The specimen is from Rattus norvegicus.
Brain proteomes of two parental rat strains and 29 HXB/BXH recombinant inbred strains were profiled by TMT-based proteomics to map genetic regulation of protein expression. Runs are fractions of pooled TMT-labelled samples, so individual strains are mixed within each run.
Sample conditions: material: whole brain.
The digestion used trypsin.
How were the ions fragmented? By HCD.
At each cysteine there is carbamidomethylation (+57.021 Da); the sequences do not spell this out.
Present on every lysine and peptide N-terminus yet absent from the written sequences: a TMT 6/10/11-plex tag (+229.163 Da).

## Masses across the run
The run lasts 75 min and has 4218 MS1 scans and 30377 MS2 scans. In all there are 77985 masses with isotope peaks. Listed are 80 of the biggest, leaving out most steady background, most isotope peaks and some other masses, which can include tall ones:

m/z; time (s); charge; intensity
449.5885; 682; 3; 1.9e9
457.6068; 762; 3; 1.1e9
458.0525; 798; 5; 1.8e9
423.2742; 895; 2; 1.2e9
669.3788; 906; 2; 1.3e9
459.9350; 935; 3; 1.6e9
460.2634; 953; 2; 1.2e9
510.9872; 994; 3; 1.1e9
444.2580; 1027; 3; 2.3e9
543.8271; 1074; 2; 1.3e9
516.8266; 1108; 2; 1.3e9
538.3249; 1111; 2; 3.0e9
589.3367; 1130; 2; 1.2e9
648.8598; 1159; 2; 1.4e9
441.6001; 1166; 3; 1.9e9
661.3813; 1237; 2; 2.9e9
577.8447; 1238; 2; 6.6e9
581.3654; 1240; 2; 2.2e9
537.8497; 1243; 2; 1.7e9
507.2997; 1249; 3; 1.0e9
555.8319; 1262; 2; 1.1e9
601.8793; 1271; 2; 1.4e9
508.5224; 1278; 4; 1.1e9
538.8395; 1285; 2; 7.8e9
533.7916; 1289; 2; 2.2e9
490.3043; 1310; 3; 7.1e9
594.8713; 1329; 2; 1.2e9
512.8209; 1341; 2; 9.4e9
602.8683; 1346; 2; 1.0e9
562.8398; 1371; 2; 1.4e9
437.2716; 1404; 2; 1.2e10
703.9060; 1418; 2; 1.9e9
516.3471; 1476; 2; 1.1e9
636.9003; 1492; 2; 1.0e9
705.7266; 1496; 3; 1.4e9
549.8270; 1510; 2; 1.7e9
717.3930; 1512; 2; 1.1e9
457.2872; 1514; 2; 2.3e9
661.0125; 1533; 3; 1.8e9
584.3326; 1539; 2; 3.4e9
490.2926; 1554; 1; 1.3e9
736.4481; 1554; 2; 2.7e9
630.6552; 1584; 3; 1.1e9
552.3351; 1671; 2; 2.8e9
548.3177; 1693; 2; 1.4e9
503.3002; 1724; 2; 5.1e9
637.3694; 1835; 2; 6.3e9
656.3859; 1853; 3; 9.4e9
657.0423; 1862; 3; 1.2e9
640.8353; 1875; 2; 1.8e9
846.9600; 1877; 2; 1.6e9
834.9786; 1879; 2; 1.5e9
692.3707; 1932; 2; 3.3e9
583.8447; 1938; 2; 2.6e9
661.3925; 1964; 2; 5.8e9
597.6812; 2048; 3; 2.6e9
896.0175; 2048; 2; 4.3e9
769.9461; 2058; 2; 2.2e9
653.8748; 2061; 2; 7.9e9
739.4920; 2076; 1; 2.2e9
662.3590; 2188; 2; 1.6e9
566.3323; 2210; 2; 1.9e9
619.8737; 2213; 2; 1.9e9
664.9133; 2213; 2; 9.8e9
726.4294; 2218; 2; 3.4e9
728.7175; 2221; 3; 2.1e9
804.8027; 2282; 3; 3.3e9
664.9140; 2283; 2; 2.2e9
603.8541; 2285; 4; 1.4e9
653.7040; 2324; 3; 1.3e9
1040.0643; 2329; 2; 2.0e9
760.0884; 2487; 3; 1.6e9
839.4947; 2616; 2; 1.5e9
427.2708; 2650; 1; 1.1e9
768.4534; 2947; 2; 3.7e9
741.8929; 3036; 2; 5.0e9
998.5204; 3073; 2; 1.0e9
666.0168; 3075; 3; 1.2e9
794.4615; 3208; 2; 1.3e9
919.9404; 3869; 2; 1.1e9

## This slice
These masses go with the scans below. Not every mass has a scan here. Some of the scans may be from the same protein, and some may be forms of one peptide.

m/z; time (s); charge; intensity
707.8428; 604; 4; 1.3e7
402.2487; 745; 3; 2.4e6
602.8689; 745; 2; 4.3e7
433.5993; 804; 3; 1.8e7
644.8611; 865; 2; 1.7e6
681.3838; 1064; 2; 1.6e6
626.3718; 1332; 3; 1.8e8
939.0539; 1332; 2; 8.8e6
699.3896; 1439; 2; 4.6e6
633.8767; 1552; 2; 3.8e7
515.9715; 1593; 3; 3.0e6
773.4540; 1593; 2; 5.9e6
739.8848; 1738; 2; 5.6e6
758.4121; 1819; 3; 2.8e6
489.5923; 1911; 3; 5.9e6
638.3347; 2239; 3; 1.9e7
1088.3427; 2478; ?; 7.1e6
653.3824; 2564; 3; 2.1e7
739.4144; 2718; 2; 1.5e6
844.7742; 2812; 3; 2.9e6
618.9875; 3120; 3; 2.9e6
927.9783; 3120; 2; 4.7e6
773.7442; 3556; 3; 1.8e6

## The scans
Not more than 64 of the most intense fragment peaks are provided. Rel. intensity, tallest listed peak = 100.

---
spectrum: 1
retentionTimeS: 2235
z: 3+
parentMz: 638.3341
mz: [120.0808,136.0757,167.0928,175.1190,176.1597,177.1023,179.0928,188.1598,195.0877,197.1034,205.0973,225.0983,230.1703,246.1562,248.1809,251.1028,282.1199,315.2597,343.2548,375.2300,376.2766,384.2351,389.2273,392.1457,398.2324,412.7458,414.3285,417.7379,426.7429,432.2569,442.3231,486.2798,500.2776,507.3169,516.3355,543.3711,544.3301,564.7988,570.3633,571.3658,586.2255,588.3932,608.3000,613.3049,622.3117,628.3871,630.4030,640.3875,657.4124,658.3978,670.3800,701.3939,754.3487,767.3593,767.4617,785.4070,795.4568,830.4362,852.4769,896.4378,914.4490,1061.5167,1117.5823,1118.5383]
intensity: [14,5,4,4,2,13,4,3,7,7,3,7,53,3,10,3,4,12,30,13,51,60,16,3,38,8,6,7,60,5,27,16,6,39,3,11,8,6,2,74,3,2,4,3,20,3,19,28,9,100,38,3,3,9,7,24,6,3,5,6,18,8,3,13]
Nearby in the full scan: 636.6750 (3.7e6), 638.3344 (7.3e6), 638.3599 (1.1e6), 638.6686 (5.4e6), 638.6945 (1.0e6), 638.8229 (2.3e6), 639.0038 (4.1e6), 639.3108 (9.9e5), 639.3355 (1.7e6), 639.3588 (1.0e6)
Annotated peaks: imm(F) at 120.08, imm(Y) at 136.08, HG-CO internal at 167.09, GF-CO internal at 177.10, HG internal at 195.09, SH-CO internal at 197.10, GF internal at 205.10, SH internal at 225.10, whole tag at 230.17, SHG internal at 282.12, a1 at 315.26, b1 at 343.25, y1 at 376.28, b5-H2O++ at 389.23, FED internal at 392.15, b5++ at 398.23, a2 at 414.33, b6-H2O++ at 417.74, b6++ at 426.74, b2 at 442.32, b7++ at 500.28, y2 at 507.32, a3 at 543.37, b8++ at 564.80, b3 at 571.37, b9-H2O++ at 613.30, b9++ at 622.31, a4 at 630.40, b4-H2O at 640.39, b4 at 658.40, y3 at 670.38, a5 at 767.46, y4 at 785.41, b5 at 795.46, b6 at 852.48, y5-H2O at 896.44, y5 at 914.45, y6 at 1061.52, y7 at 1118.54
What it could be:
  LVESHGFEDYMK, 99%

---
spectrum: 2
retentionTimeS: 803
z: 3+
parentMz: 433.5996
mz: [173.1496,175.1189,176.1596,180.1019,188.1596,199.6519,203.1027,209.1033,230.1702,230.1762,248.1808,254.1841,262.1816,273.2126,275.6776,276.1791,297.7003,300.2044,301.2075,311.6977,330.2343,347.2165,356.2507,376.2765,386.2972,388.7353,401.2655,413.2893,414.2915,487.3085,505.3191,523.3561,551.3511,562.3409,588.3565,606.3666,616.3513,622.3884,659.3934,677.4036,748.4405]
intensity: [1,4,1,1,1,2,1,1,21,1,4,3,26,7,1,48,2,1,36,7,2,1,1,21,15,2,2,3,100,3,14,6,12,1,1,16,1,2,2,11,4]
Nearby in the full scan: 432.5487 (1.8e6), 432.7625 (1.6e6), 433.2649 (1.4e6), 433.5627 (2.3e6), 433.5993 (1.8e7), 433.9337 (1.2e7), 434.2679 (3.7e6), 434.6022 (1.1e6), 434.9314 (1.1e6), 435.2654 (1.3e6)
Annotated peaks: HA internal at 209.10, whole tag at 230.17, a1 at 273.21, b3++ at 276.18, b1 at 301.21, b4++ at 311.70, b5++ at 347.22, y1 at 376.28, a2 at 386.30, b6-H2O++ at 388.74, b2 at 414.29, y2-H2O at 487.31, y2 at 505.32, a3 at 523.36, b3 at 551.35, y3-H2O at 588.36, y3 at 606.37, b4 at 622.39, y4-H2O at 659.39, y4 at 677.40, y5 at 748.44
What it could be:
  ALHAATEK, 99%

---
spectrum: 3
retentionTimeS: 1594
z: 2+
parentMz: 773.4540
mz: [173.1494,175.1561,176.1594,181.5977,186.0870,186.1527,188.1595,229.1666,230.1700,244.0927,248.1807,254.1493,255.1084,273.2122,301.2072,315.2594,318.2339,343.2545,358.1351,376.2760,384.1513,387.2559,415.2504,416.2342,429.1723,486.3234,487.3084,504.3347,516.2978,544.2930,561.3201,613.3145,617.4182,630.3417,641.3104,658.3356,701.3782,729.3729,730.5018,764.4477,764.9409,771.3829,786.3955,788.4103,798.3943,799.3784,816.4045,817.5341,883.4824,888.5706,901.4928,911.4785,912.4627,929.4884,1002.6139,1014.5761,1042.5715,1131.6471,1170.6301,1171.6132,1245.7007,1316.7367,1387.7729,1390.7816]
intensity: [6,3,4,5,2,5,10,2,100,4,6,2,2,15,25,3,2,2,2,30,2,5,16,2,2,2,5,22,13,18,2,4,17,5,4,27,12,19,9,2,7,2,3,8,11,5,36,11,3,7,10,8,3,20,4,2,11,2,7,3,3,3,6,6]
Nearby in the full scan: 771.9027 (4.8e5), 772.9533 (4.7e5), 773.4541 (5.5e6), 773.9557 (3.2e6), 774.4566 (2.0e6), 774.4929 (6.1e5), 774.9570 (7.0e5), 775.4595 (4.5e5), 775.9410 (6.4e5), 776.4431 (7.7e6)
Annotated peaks: NA internal at 186.09, whole tag at 230.17, NE internal at 244.09, a1 at 273.21, b1 at 301.21, NEN internal at 358.14, y1 at 376.28, a2 at 387.26, b2 at 415.25, NENA internal at 429.17, y2-H2O at 486.32, y2-NH3 at 487.31, y2 at 504.33, a3 at 516.30, b3 at 544.29, y3 at 617.42, a4 at 630.34, b4-NH3 at 641.31, b4 at 658.34, a5 at 701.38, b5 at 729.37, y4 at 730.50, precursor-H2O++ at 764.45, precursor-NH3++ at 764.94, a6 at 788.41, b6-H2O at 798.39, b6-NH3 at 799.38, b6 at 816.40, y5 at 817.53, y6 at 888.57, a7 at 901.49, b7-H2O at 911.48, b7-NH3 at 912.46, b7 at 929.49, y7 at 1002.61, a8 at 1014.58, b8 at 1042.57, y8 at 1131.65, b9 at 1170.63, y9 at 1245.70
What it could be:
  ANENASLLQK, 99%

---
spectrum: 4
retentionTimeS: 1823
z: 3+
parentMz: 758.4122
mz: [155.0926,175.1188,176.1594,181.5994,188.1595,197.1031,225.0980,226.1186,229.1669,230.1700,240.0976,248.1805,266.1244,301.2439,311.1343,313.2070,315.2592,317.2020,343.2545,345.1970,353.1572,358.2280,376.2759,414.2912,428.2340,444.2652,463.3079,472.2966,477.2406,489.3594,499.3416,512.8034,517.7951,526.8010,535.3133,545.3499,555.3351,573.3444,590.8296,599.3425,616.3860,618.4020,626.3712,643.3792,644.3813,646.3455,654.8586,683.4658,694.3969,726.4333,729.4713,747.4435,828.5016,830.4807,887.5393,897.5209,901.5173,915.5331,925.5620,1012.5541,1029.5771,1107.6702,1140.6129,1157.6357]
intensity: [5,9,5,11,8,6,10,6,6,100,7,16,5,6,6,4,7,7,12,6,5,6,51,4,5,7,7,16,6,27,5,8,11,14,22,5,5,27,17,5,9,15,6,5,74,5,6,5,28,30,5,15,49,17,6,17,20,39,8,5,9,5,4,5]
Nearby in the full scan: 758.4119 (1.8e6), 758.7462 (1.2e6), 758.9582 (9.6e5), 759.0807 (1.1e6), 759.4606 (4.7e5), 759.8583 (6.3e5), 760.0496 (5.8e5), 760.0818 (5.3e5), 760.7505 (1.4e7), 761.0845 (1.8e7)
Annotated peaks: SH-CO internal at 197.10, SH internal at 225.10, whole tag at 230.17, HQ internal at 266.12, a1 at 315.26, b1 at 343.25, SHQ internal at 353.16, y1 at 376.28, b2 at 472.30, y2 at 489.36, b8-H2O++ at 517.80, b8++ at 526.80, a3 at 545.35, b3-H2O at 555.34, b3 at 573.34, b9++ at 590.83, a4 at 616.39, y3 at 618.40, b4-H2O at 626.37, b4 at 644.38, b10-NH3++ at 646.35, b10++ at 654.86, y4 at 747.44, b6 at 828.50, y5-CH4SO at 830.48, a7 at 887.54, b7-H2O at 897.52, y6-CH4SO at 901.52, b7 at 915.53, y7-CH4SO at 1029.58, y8-CH4SO at 1157.64
What it could be:
  LETAIASHQQAM(ox)EELK, 99%

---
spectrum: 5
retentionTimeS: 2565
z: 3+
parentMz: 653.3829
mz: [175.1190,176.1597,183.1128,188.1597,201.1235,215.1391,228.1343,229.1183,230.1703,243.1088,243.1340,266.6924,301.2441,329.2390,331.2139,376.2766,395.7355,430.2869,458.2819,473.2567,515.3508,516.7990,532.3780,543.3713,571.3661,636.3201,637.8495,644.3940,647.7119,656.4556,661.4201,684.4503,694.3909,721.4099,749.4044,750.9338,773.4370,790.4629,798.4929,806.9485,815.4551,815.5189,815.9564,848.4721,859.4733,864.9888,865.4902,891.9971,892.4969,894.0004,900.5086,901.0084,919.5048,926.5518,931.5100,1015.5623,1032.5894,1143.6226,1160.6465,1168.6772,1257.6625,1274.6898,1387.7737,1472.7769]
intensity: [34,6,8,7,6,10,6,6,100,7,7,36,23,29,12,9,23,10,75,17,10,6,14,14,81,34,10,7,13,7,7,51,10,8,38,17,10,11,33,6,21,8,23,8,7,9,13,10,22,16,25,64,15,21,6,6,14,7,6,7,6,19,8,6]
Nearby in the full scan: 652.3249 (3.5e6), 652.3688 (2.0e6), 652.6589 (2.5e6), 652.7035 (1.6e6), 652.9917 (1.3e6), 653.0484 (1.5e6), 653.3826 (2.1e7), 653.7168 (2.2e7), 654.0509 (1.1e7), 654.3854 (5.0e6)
Annotated peaks: y1 at 175.12, EL-CO internal at 215.14, LN internal at 228.13, whole tag at 230.17, NQ internal at 243.11, EL internal at 243.13, y2++ at 266.69, a1 at 301.24, b1 at 329.24, y3++ at 331.21, y4++ at 395.74, a2 at 430.29, b2 at 458.28, y2-NH3 at 515.35, y6++ at 516.80, y2 at 532.38, a3 at 543.37, b3 at 571.37, y8++ at 637.85, y3-NH3 at 644.39, precursor-NH3+++ at 647.71, a4 at 656.46, y3 at 661.42, b4 at 684.45, y9++ at 694.39, y10++ at 750.93, y4-NH3 at 773.44, y4 at 790.46, b5 at 798.49, y11-NH3++ at 806.95, y11++ at 815.46, y11++ M+1 at 815.96, y5 at 919.50, b6 at 926.55, y6-NH3 at 1015.56, y6 at 1032.59, y7-NH3 at 1143.62, y7 at 1160.65, b8 at 1168.68, y8-NH3 at 1257.66, y8 at 1274.69, y9 at 1387.77
What it could be:
  VELLNQLEEEKR, 99%

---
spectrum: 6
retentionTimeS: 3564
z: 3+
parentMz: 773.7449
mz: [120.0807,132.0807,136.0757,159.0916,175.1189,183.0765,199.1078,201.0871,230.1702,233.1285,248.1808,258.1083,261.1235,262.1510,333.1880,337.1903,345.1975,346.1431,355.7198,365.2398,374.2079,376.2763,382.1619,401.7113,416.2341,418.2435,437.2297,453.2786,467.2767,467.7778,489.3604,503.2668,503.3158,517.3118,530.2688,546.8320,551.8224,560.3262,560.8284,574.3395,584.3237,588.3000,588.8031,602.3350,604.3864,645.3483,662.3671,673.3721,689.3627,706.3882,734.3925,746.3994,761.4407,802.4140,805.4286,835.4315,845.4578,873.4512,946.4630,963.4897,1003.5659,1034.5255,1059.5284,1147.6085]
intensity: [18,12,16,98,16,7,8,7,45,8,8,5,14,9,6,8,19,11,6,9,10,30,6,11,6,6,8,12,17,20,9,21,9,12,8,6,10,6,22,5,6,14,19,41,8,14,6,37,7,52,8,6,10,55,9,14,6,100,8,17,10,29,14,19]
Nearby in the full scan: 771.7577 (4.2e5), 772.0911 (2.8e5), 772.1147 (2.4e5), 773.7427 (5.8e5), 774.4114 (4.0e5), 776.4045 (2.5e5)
Annotated peaks: imm(Y) at 136.08, imm(W) at 159.09, y1 at 175.12, AE-H2O internal at 183.08, AE internal at 201.09, whole tag at 230.17, PY-CO internal at 233.13, QE internal at 258.11, PY internal at 261.12, y2 at 262.15, y3 at 333.19, b1 at 345.20, PYL internal at 374.21, b2 at 416.23, b3 at 503.27, a4 at 574.34, b4-H2O at 584.32, b4 at 602.34, b5 at 673.37, y6-NH3 at 689.36, y6 at 706.39, b6 at 802.41, y7 at 835.43, a7 at 845.46, b7 at 873.45, y8-NH3 at 946.46, y8 at 963.49, y9 at 1034.53, b8 at 1059.53, y10 at 1147.61
What it could be:
  DASVAEAWLIAQEPYLASR, 99%

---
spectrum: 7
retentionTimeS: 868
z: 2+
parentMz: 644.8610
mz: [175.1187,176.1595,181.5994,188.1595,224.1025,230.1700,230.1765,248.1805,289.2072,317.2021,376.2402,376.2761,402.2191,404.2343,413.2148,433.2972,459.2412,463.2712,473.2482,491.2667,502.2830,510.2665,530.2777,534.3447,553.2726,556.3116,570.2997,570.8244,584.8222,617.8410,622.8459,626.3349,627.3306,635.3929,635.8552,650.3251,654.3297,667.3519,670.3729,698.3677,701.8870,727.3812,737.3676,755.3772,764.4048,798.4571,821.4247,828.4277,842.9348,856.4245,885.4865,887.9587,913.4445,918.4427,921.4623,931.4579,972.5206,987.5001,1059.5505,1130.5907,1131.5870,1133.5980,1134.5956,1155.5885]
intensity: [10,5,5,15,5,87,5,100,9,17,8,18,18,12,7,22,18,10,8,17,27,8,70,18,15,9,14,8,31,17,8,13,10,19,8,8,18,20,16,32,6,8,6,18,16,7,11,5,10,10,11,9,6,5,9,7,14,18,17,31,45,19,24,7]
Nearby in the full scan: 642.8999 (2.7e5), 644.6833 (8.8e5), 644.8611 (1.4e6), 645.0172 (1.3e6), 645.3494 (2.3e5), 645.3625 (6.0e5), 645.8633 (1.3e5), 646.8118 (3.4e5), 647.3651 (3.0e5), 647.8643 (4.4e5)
Annotated peaks: whole tag at 230.17, a1 at 289.21, b1 at 317.20, a2 at 376.24, y1 at 376.28, b2 at 404.23, y2 at 433.30, a3 at 463.27, b3 at 491.27, y3 at 534.34, a4 at 626.33, y4 at 635.39, precursor-H2O++ at 635.86, b4 at 654.33, a5 at 727.38, b5-H2O at 737.37, b5 at 755.38, y5 at 798.46, a6 at 828.43, b6 at 856.42, y6 at 885.49, b7 at 913.44, y7 at 972.52
What it could be:
  SSSYTTGK, 99%

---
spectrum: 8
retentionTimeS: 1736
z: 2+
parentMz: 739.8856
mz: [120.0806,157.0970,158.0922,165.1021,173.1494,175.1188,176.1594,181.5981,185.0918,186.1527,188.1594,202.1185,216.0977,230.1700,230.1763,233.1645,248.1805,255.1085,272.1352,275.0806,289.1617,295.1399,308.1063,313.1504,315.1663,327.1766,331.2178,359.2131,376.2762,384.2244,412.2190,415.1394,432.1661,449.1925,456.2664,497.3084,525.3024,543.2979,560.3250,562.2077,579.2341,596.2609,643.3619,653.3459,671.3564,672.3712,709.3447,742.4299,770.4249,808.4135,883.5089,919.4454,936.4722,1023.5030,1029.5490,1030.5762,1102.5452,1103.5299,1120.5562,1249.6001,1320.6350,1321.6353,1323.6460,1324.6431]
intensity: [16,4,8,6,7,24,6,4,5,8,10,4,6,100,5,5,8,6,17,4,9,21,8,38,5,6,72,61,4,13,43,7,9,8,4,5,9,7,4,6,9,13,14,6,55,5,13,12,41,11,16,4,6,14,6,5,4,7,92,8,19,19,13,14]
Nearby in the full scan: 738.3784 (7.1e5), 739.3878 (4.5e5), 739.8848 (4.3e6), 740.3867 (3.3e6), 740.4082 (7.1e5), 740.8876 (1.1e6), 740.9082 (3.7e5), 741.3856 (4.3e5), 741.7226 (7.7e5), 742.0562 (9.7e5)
Annotated peaks: imm(F) at 120.08, PS-CO internal at 157.10, y1-NH3 at 158.09, y1 at 175.12, PS internal at 185.09, SQ internal at 216.10, whole tag at 230.17, y2-NH3 at 272.14, CN internal at 275.08, y2 at 289.16, PSQ-H2O internal at 295.14, FC internal at 308.11, PSQ internal at 313.15, SQV internal at 315.17, a1 at 331.22, b1 at 359.21, PSQV internal at 412.22, y3-NH3 at 432.17, y3 at 449.19, b2 at 456.27, PSQVI internal at 525.30, b3 at 543.30, y4-NH3 at 579.23, y4 at 596.26, a4 at 643.36, b4-H2O at 653.35, b4 at 671.36, PSQVIF internal at 672.37, y5 at 709.34, a5 at 742.43, b5 at 770.42, y6 at 808.41, b6 at 883.51, y7-NH3 at 919.45, y7 at 936.47, y8 at 1023.50, b7 at 1030.58, y9-H2O at 1102.55, y9-NH3 at 1103.53, y9 at 1120.56
What it could be:
  EPSQVIFCNR, 99%

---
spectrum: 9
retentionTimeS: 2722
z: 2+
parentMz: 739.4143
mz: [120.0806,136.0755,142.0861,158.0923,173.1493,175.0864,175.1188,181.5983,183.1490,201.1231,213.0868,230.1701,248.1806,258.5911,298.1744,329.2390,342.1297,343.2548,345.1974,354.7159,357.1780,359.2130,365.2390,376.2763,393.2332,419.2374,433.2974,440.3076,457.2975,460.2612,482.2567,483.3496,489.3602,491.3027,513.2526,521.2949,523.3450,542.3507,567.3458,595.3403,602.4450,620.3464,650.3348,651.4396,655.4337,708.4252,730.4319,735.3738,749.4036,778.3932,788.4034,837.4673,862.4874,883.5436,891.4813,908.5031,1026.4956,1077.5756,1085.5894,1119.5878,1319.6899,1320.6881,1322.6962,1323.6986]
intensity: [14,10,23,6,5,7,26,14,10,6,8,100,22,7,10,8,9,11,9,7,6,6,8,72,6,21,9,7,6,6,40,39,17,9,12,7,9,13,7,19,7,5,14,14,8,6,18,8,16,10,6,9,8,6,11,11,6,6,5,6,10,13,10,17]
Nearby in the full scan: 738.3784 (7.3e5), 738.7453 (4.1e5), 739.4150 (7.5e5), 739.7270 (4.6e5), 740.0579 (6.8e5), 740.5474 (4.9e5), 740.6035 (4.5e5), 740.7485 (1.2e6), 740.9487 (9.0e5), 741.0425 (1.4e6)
Annotated peaks: imm(Y) at 136.08, y1-NH3 at 158.09, y1 at 175.12, whole tag at 230.17, a1 at 365.24, b1 at 393.23, b2 at 521.29, b3 at 650.33, b4 at 749.40, b5 at 862.49, y9 at 1085.59, b7 at 1119.59
What it could be:
  YQEVIQELAR, 90%

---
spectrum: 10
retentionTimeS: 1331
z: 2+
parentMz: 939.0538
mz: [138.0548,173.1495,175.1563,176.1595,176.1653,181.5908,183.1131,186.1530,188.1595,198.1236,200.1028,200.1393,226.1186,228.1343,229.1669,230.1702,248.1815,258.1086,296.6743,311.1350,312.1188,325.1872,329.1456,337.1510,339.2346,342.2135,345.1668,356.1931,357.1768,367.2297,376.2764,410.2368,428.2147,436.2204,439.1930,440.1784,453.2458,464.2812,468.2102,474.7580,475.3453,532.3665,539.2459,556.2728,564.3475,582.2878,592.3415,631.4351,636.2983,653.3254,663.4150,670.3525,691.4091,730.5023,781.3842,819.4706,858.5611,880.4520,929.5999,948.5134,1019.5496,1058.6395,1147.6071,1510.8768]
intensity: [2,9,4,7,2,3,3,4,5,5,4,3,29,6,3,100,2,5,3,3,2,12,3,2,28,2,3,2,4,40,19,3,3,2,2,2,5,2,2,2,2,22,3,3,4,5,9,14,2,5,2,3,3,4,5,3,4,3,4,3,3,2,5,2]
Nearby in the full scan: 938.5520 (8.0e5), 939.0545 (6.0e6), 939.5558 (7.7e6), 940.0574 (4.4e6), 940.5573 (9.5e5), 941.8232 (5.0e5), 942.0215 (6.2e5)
Annotated peaks: whole tag at 230.17, QEA-H2O internal at 311.14, PQV internal at 325.19, QEA internal at 329.15, a1 at 339.23, QVQ internal at 356.19, VQE internal at 357.18, b1 at 367.23, y1 at 376.28, VQEA internal at 428.21, PQVQ internal at 453.25, b2 at 464.28, b6++ at 474.76, y2 at 475.35, y3 at 532.37, a3 at 564.35, PQVQE internal at 582.29, b3 at 592.34, y4 at 631.44, PQVQEA internal at 653.33, a4 at 663.42, b4 at 691.41, y5 at 730.50, b5 at 819.47, y6 at 858.56, y7 at 929.60, b6 at 948.51, b7 at 1019.55, y8 at 1058.64, b8 at 1147.61, y12 at 1510.88
What it could be:
  HPQVQEAQVVGVK, 99%

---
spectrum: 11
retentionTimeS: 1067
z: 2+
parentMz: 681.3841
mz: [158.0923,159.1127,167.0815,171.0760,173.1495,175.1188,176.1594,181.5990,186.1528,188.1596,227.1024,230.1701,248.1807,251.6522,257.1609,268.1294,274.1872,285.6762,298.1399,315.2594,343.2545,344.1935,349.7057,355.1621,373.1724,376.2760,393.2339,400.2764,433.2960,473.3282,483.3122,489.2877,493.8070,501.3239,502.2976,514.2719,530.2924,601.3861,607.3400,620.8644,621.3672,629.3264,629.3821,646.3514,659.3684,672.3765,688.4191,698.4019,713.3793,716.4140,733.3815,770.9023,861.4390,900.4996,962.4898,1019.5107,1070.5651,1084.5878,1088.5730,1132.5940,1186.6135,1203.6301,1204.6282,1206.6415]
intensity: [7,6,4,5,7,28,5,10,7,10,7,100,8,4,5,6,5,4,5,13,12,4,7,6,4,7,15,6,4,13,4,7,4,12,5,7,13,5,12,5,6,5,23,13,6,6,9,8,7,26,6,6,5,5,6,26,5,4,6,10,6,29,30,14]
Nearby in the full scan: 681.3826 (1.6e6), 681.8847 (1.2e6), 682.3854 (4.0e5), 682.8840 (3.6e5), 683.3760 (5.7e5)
Annotated peaks: y1-NH3 at 158.09, y1 at 175.12, whole tag at 230.17, y2-NH3 at 257.16, y2 at 274.19, a1 at 315.26, b1 at 343.25, y3-NH3 at 344.19, SPST internal at 373.17, b2 at 400.28, a3 at 473.33, b3-H2O at 483.31, b3 at 501.32, a4 at 601.39, y6-NH3 at 629.33, b4 at 629.38, y6 at 646.35, precursor-H2O++ at 672.38, a5 at 688.42, b5-H2O at 698.40, b5 at 716.41, y7 at 733.38, y8 at 861.44, b7 at 900.50, y9 at 962.49, y10 at 1019.51, b9-H2O at 1070.57, b9 at 1088.57
What it could be:
  LGTQSPSTSVR, 99%

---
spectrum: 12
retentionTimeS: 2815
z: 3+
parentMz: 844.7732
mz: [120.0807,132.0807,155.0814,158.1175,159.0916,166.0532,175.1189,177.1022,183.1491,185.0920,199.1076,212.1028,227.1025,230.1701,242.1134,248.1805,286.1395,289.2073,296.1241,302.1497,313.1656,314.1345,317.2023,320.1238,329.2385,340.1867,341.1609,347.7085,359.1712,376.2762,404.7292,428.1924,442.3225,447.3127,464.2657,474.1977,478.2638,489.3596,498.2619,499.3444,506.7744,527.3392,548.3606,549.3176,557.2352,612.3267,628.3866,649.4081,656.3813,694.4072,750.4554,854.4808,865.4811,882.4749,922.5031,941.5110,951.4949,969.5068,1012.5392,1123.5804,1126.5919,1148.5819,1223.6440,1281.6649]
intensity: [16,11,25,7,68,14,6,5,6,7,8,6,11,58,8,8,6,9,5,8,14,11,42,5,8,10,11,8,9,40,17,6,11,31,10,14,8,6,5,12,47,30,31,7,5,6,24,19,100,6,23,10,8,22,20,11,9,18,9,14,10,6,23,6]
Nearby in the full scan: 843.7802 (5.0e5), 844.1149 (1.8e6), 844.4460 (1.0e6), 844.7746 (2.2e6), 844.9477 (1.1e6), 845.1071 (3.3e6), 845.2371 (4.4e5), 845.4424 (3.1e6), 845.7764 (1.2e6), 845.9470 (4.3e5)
Annotated peaks: imm(F) at 120.08, PG internal at 155.08, imm(W) at 159.09, SP internal at 185.09, EP-CO internal at 199.11, EP internal at 227.10, whole tag at 230.17, SPG internal at 242.11, a1 at 289.21, PES-H2O internal at 296.12, PGF internal at 302.15, PES internal at 314.13, b1 at 317.20, FGD internal at 320.12, PLE internal at 340.19, PGW internal at 341.16, PGFG internal at 359.17, y1 at 376.28, SPGW internal at 428.19, y2 at 447.31, PGFGD internal at 474.20, a3 at 499.34, b3 at 527.34, y3 at 548.36, y10++ at 612.33, a4 at 628.39, y4 at 649.41, b4 at 656.38, y5 at 750.46, a6 at 854.48, y6 at 865.48, b6 at 882.47, y7 at 922.50, a7 at 941.51, b7-H2O at 951.49, b7 at 969.51, b9 at 1123.58, y9 at 1126.59, y10 at 1223.64
What it could be:
  SPLEPESPGWPGFGDTTTAK, 99%

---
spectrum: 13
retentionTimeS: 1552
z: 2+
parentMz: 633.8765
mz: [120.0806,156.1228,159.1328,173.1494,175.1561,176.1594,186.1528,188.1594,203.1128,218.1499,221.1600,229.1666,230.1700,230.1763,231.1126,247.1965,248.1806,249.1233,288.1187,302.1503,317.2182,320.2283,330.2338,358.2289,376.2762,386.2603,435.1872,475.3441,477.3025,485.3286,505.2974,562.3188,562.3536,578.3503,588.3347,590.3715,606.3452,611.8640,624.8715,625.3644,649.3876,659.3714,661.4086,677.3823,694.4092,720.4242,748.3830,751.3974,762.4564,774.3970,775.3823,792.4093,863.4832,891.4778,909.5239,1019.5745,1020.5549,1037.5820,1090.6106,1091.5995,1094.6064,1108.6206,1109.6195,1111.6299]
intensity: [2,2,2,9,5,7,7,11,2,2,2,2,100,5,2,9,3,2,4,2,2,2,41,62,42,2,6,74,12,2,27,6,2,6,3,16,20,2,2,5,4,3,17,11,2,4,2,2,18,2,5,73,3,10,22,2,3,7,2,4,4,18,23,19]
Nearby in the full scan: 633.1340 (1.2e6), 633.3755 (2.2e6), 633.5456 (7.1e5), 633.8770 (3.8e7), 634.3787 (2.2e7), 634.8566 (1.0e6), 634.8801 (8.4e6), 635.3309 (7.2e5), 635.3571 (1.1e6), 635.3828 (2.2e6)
Annotated peaks: imm(F) at 120.08, whole tag at 230.17, FT-H2O internal at 231.11, FT internal at 249.12, TAD internal at 288.12, a1 at 330.23, b1 at 358.23, y1 at 376.28, FTAD internal at 435.19, y2 at 475.34, a2 at 477.30, b2 at 505.30, a3 at 578.35, b3-H2O at 588.33, y3 at 590.37, b3 at 606.35, precursor-H2O++ at 624.87, precursor-NH3++ at 625.36, a4 at 649.39, b4-H2O at 659.37, y4 at 661.41, b4 at 677.38, y5 at 762.46, b5-H2O at 774.40, b5-NH3 at 775.38, b5 at 792.41, a6 at 863.48, b6 at 891.48, y6 at 909.52
What it could be:
  QFTADVK, 99%

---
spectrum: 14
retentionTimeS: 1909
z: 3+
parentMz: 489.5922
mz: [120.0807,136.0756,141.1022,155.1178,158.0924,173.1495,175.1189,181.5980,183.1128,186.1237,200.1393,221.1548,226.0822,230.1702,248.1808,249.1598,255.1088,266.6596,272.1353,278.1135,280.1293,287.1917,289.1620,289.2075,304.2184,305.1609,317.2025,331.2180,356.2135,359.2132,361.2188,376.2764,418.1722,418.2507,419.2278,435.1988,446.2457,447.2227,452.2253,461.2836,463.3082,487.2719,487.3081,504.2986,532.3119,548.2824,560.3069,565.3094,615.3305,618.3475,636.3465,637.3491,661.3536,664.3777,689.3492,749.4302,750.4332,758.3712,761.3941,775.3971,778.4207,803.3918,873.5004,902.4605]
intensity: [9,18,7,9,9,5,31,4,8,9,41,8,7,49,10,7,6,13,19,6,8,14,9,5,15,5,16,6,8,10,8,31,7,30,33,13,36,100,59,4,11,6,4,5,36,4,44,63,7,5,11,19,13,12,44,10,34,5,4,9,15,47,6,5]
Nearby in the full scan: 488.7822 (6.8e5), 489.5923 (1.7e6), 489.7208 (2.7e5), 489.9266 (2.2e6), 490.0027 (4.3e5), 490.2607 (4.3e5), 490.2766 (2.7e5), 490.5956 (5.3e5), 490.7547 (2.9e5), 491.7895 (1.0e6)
Annotated peaks: imm(Y) at 136.08, y1-NH3 at 158.09, y1 at 175.12, whole tag at 230.17, y2-NH3 at 272.14, YN internal at 278.11, b1 at 287.19, y2 at 289.16, a2 at 419.23, y3-NH3 at 435.20, b2 at 447.22, y3 at 452.23, a3 at 532.31, y4-NH3 at 548.28, b3 at 560.31, y4 at 565.31, a4 at 661.35, y5 at 664.38, b4 at 689.35, y6-NH3 at 761.39, a5 at 775.40, y6 at 778.42, b5 at 803.39, b6 at 902.46
What it could be:
  GCIENVIYNR, 99%

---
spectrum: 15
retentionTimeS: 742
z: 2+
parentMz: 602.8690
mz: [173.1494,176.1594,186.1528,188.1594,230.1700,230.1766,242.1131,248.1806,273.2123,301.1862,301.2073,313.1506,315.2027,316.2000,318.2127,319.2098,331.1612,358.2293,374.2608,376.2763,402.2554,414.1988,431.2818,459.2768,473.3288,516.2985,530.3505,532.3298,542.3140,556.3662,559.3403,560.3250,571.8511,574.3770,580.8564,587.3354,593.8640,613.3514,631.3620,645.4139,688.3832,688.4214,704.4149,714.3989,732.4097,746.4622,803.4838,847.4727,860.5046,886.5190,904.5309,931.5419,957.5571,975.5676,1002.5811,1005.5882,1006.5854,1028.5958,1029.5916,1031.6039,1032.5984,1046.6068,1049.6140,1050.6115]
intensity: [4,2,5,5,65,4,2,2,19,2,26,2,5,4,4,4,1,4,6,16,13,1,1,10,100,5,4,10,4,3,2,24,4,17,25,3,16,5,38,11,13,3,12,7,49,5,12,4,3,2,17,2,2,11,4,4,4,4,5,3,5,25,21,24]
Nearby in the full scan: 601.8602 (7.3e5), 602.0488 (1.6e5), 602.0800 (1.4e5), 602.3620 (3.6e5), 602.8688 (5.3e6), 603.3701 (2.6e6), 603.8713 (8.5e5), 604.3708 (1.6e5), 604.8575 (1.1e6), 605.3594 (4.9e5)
Annotated peaks: whole tag at 230.17, a1 at 273.21, b1 at 301.21, TGTA internal at 331.16, a2 at 374.26, y1 at 376.28, b2 at 402.26, a3 at 431.28, b3 at 459.28, y2 at 473.33, a4 at 532.33, b4-H2O at 542.31, y3-H2O at 556.37, b4 at 560.33, y3 at 574.38, precursor-H2O++ at 593.86, b5-H2O at 613.35, b5 at 631.36, y4 at 645.41, a6 at 704.41, b6-H2O at 714.40, b6 at 732.41, y5 at 746.46, y6 at 803.48, y7-H2O at 886.52, y7 at 904.53
What it could be:
  ATGTATPK, 99%

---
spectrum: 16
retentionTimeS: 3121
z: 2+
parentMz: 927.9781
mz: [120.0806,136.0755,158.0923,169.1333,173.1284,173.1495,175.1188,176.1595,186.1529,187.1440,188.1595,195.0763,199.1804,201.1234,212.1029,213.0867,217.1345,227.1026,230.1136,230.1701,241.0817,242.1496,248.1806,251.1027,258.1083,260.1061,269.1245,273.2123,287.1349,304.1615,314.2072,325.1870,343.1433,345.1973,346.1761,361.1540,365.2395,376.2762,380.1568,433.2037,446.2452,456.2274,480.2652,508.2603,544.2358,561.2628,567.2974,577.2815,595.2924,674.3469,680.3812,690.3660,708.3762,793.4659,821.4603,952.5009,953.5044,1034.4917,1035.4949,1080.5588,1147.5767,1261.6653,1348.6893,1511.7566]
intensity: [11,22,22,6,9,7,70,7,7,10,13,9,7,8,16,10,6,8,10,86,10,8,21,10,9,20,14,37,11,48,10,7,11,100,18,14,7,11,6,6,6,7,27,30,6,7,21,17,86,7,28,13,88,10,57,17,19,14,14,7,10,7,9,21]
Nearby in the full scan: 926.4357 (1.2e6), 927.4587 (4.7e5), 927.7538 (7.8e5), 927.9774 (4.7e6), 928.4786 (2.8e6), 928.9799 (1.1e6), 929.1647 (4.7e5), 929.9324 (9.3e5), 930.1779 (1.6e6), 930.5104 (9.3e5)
Annotated peaks: imm(Y) at 136.08, y1-NH3 at 158.09, SL-CO internal at 173.13, y1 at 175.12, SL internal at 201.12, QT-H2O internal at 212.10, QT internal at 230.11, whole tag at 230.17, LQ internal at 242.15, YS internal at 251.10, QE internal at 258.11, MQ internal at 260.11, y2-NH3 at 287.13, y2 at 304.16, SLI internal at 314.21, MQT-H2O internal at 343.14, b1 at 345.20, MQT internal at 361.15, y3 at 433.20, a2 at 480.27, b2 at 508.26, y4-NH3 at 544.24, y4 at 561.26, a3 at 567.30, b3-H2O at 577.28, b3 at 595.29, y5 at 674.35, a4 at 680.38, b4-H2O at 690.37, b4 at 708.38, a5 at 793.47, b5 at 821.46, b6 at 952.50, b6 M+1 at 953.50, y8 at 1034.49, y8 M+1 at 1035.49, b7 at 1080.56, y9 at 1147.58
What it could be:
  DYSLIMQTLQEER, 99%

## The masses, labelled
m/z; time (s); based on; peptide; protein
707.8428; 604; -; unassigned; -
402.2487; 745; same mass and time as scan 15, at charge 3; ATGTATPK; H1-4
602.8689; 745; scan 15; ATGTATPK; H1-4
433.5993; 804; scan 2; ALHAATEK; Clip1
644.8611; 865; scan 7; SSSYTTGK; Dennd4c
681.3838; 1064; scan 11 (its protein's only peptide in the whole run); LGTQSPSTSVR; Itpkb (rests on one peptide)
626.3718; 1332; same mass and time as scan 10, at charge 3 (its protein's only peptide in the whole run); HPQVQEAQVVGVK; Acsf2 (rests on one peptide)
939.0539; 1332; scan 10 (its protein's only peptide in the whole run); HPQVQEAQVVGVK; Acsf2 (rests on one peptide)
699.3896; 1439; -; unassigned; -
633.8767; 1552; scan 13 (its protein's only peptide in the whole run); QFTADVK; Sugt1 (rests on one peptide)
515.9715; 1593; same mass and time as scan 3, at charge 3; ANENASLLQK; Clip1
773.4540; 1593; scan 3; ANENASLLQK; Clip1
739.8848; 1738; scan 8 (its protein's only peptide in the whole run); EPSQVIFCNR; Vhl (rests on one peptide)
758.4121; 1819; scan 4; LETAIASHQQAM(ox)EELK; Clip1
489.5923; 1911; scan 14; GCIENVIYNR; Cntnap1
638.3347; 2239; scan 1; LVESHGFEDYMK; Fabp5
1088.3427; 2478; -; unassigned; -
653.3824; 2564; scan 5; VELLNQLEEEKR; Clip1
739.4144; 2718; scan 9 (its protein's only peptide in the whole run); YQEVIQELAR; Zfyve26 (rests on one peptide)
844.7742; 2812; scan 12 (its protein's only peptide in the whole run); SPLEPESPGWPGFGDTTTAK; Lima1 (rests on one peptide)
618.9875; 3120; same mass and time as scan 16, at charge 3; DYSLIMQTLQEER; Tmcc1
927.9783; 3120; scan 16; DYSLIMQTLQEER; Tmcc1
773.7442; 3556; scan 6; DASVAEAWLIAQEPYLASR; Spectrin beta chain (A6HCB4)

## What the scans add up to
- Scans 2, 3, 4 and 5: 4 peptides of CAP-Gly domain-containing linker protein 1 (Clip1, Q9JK25). These scans cover residues 424-435, 578-585, 615-630 and 841-850 of its 1320 residues.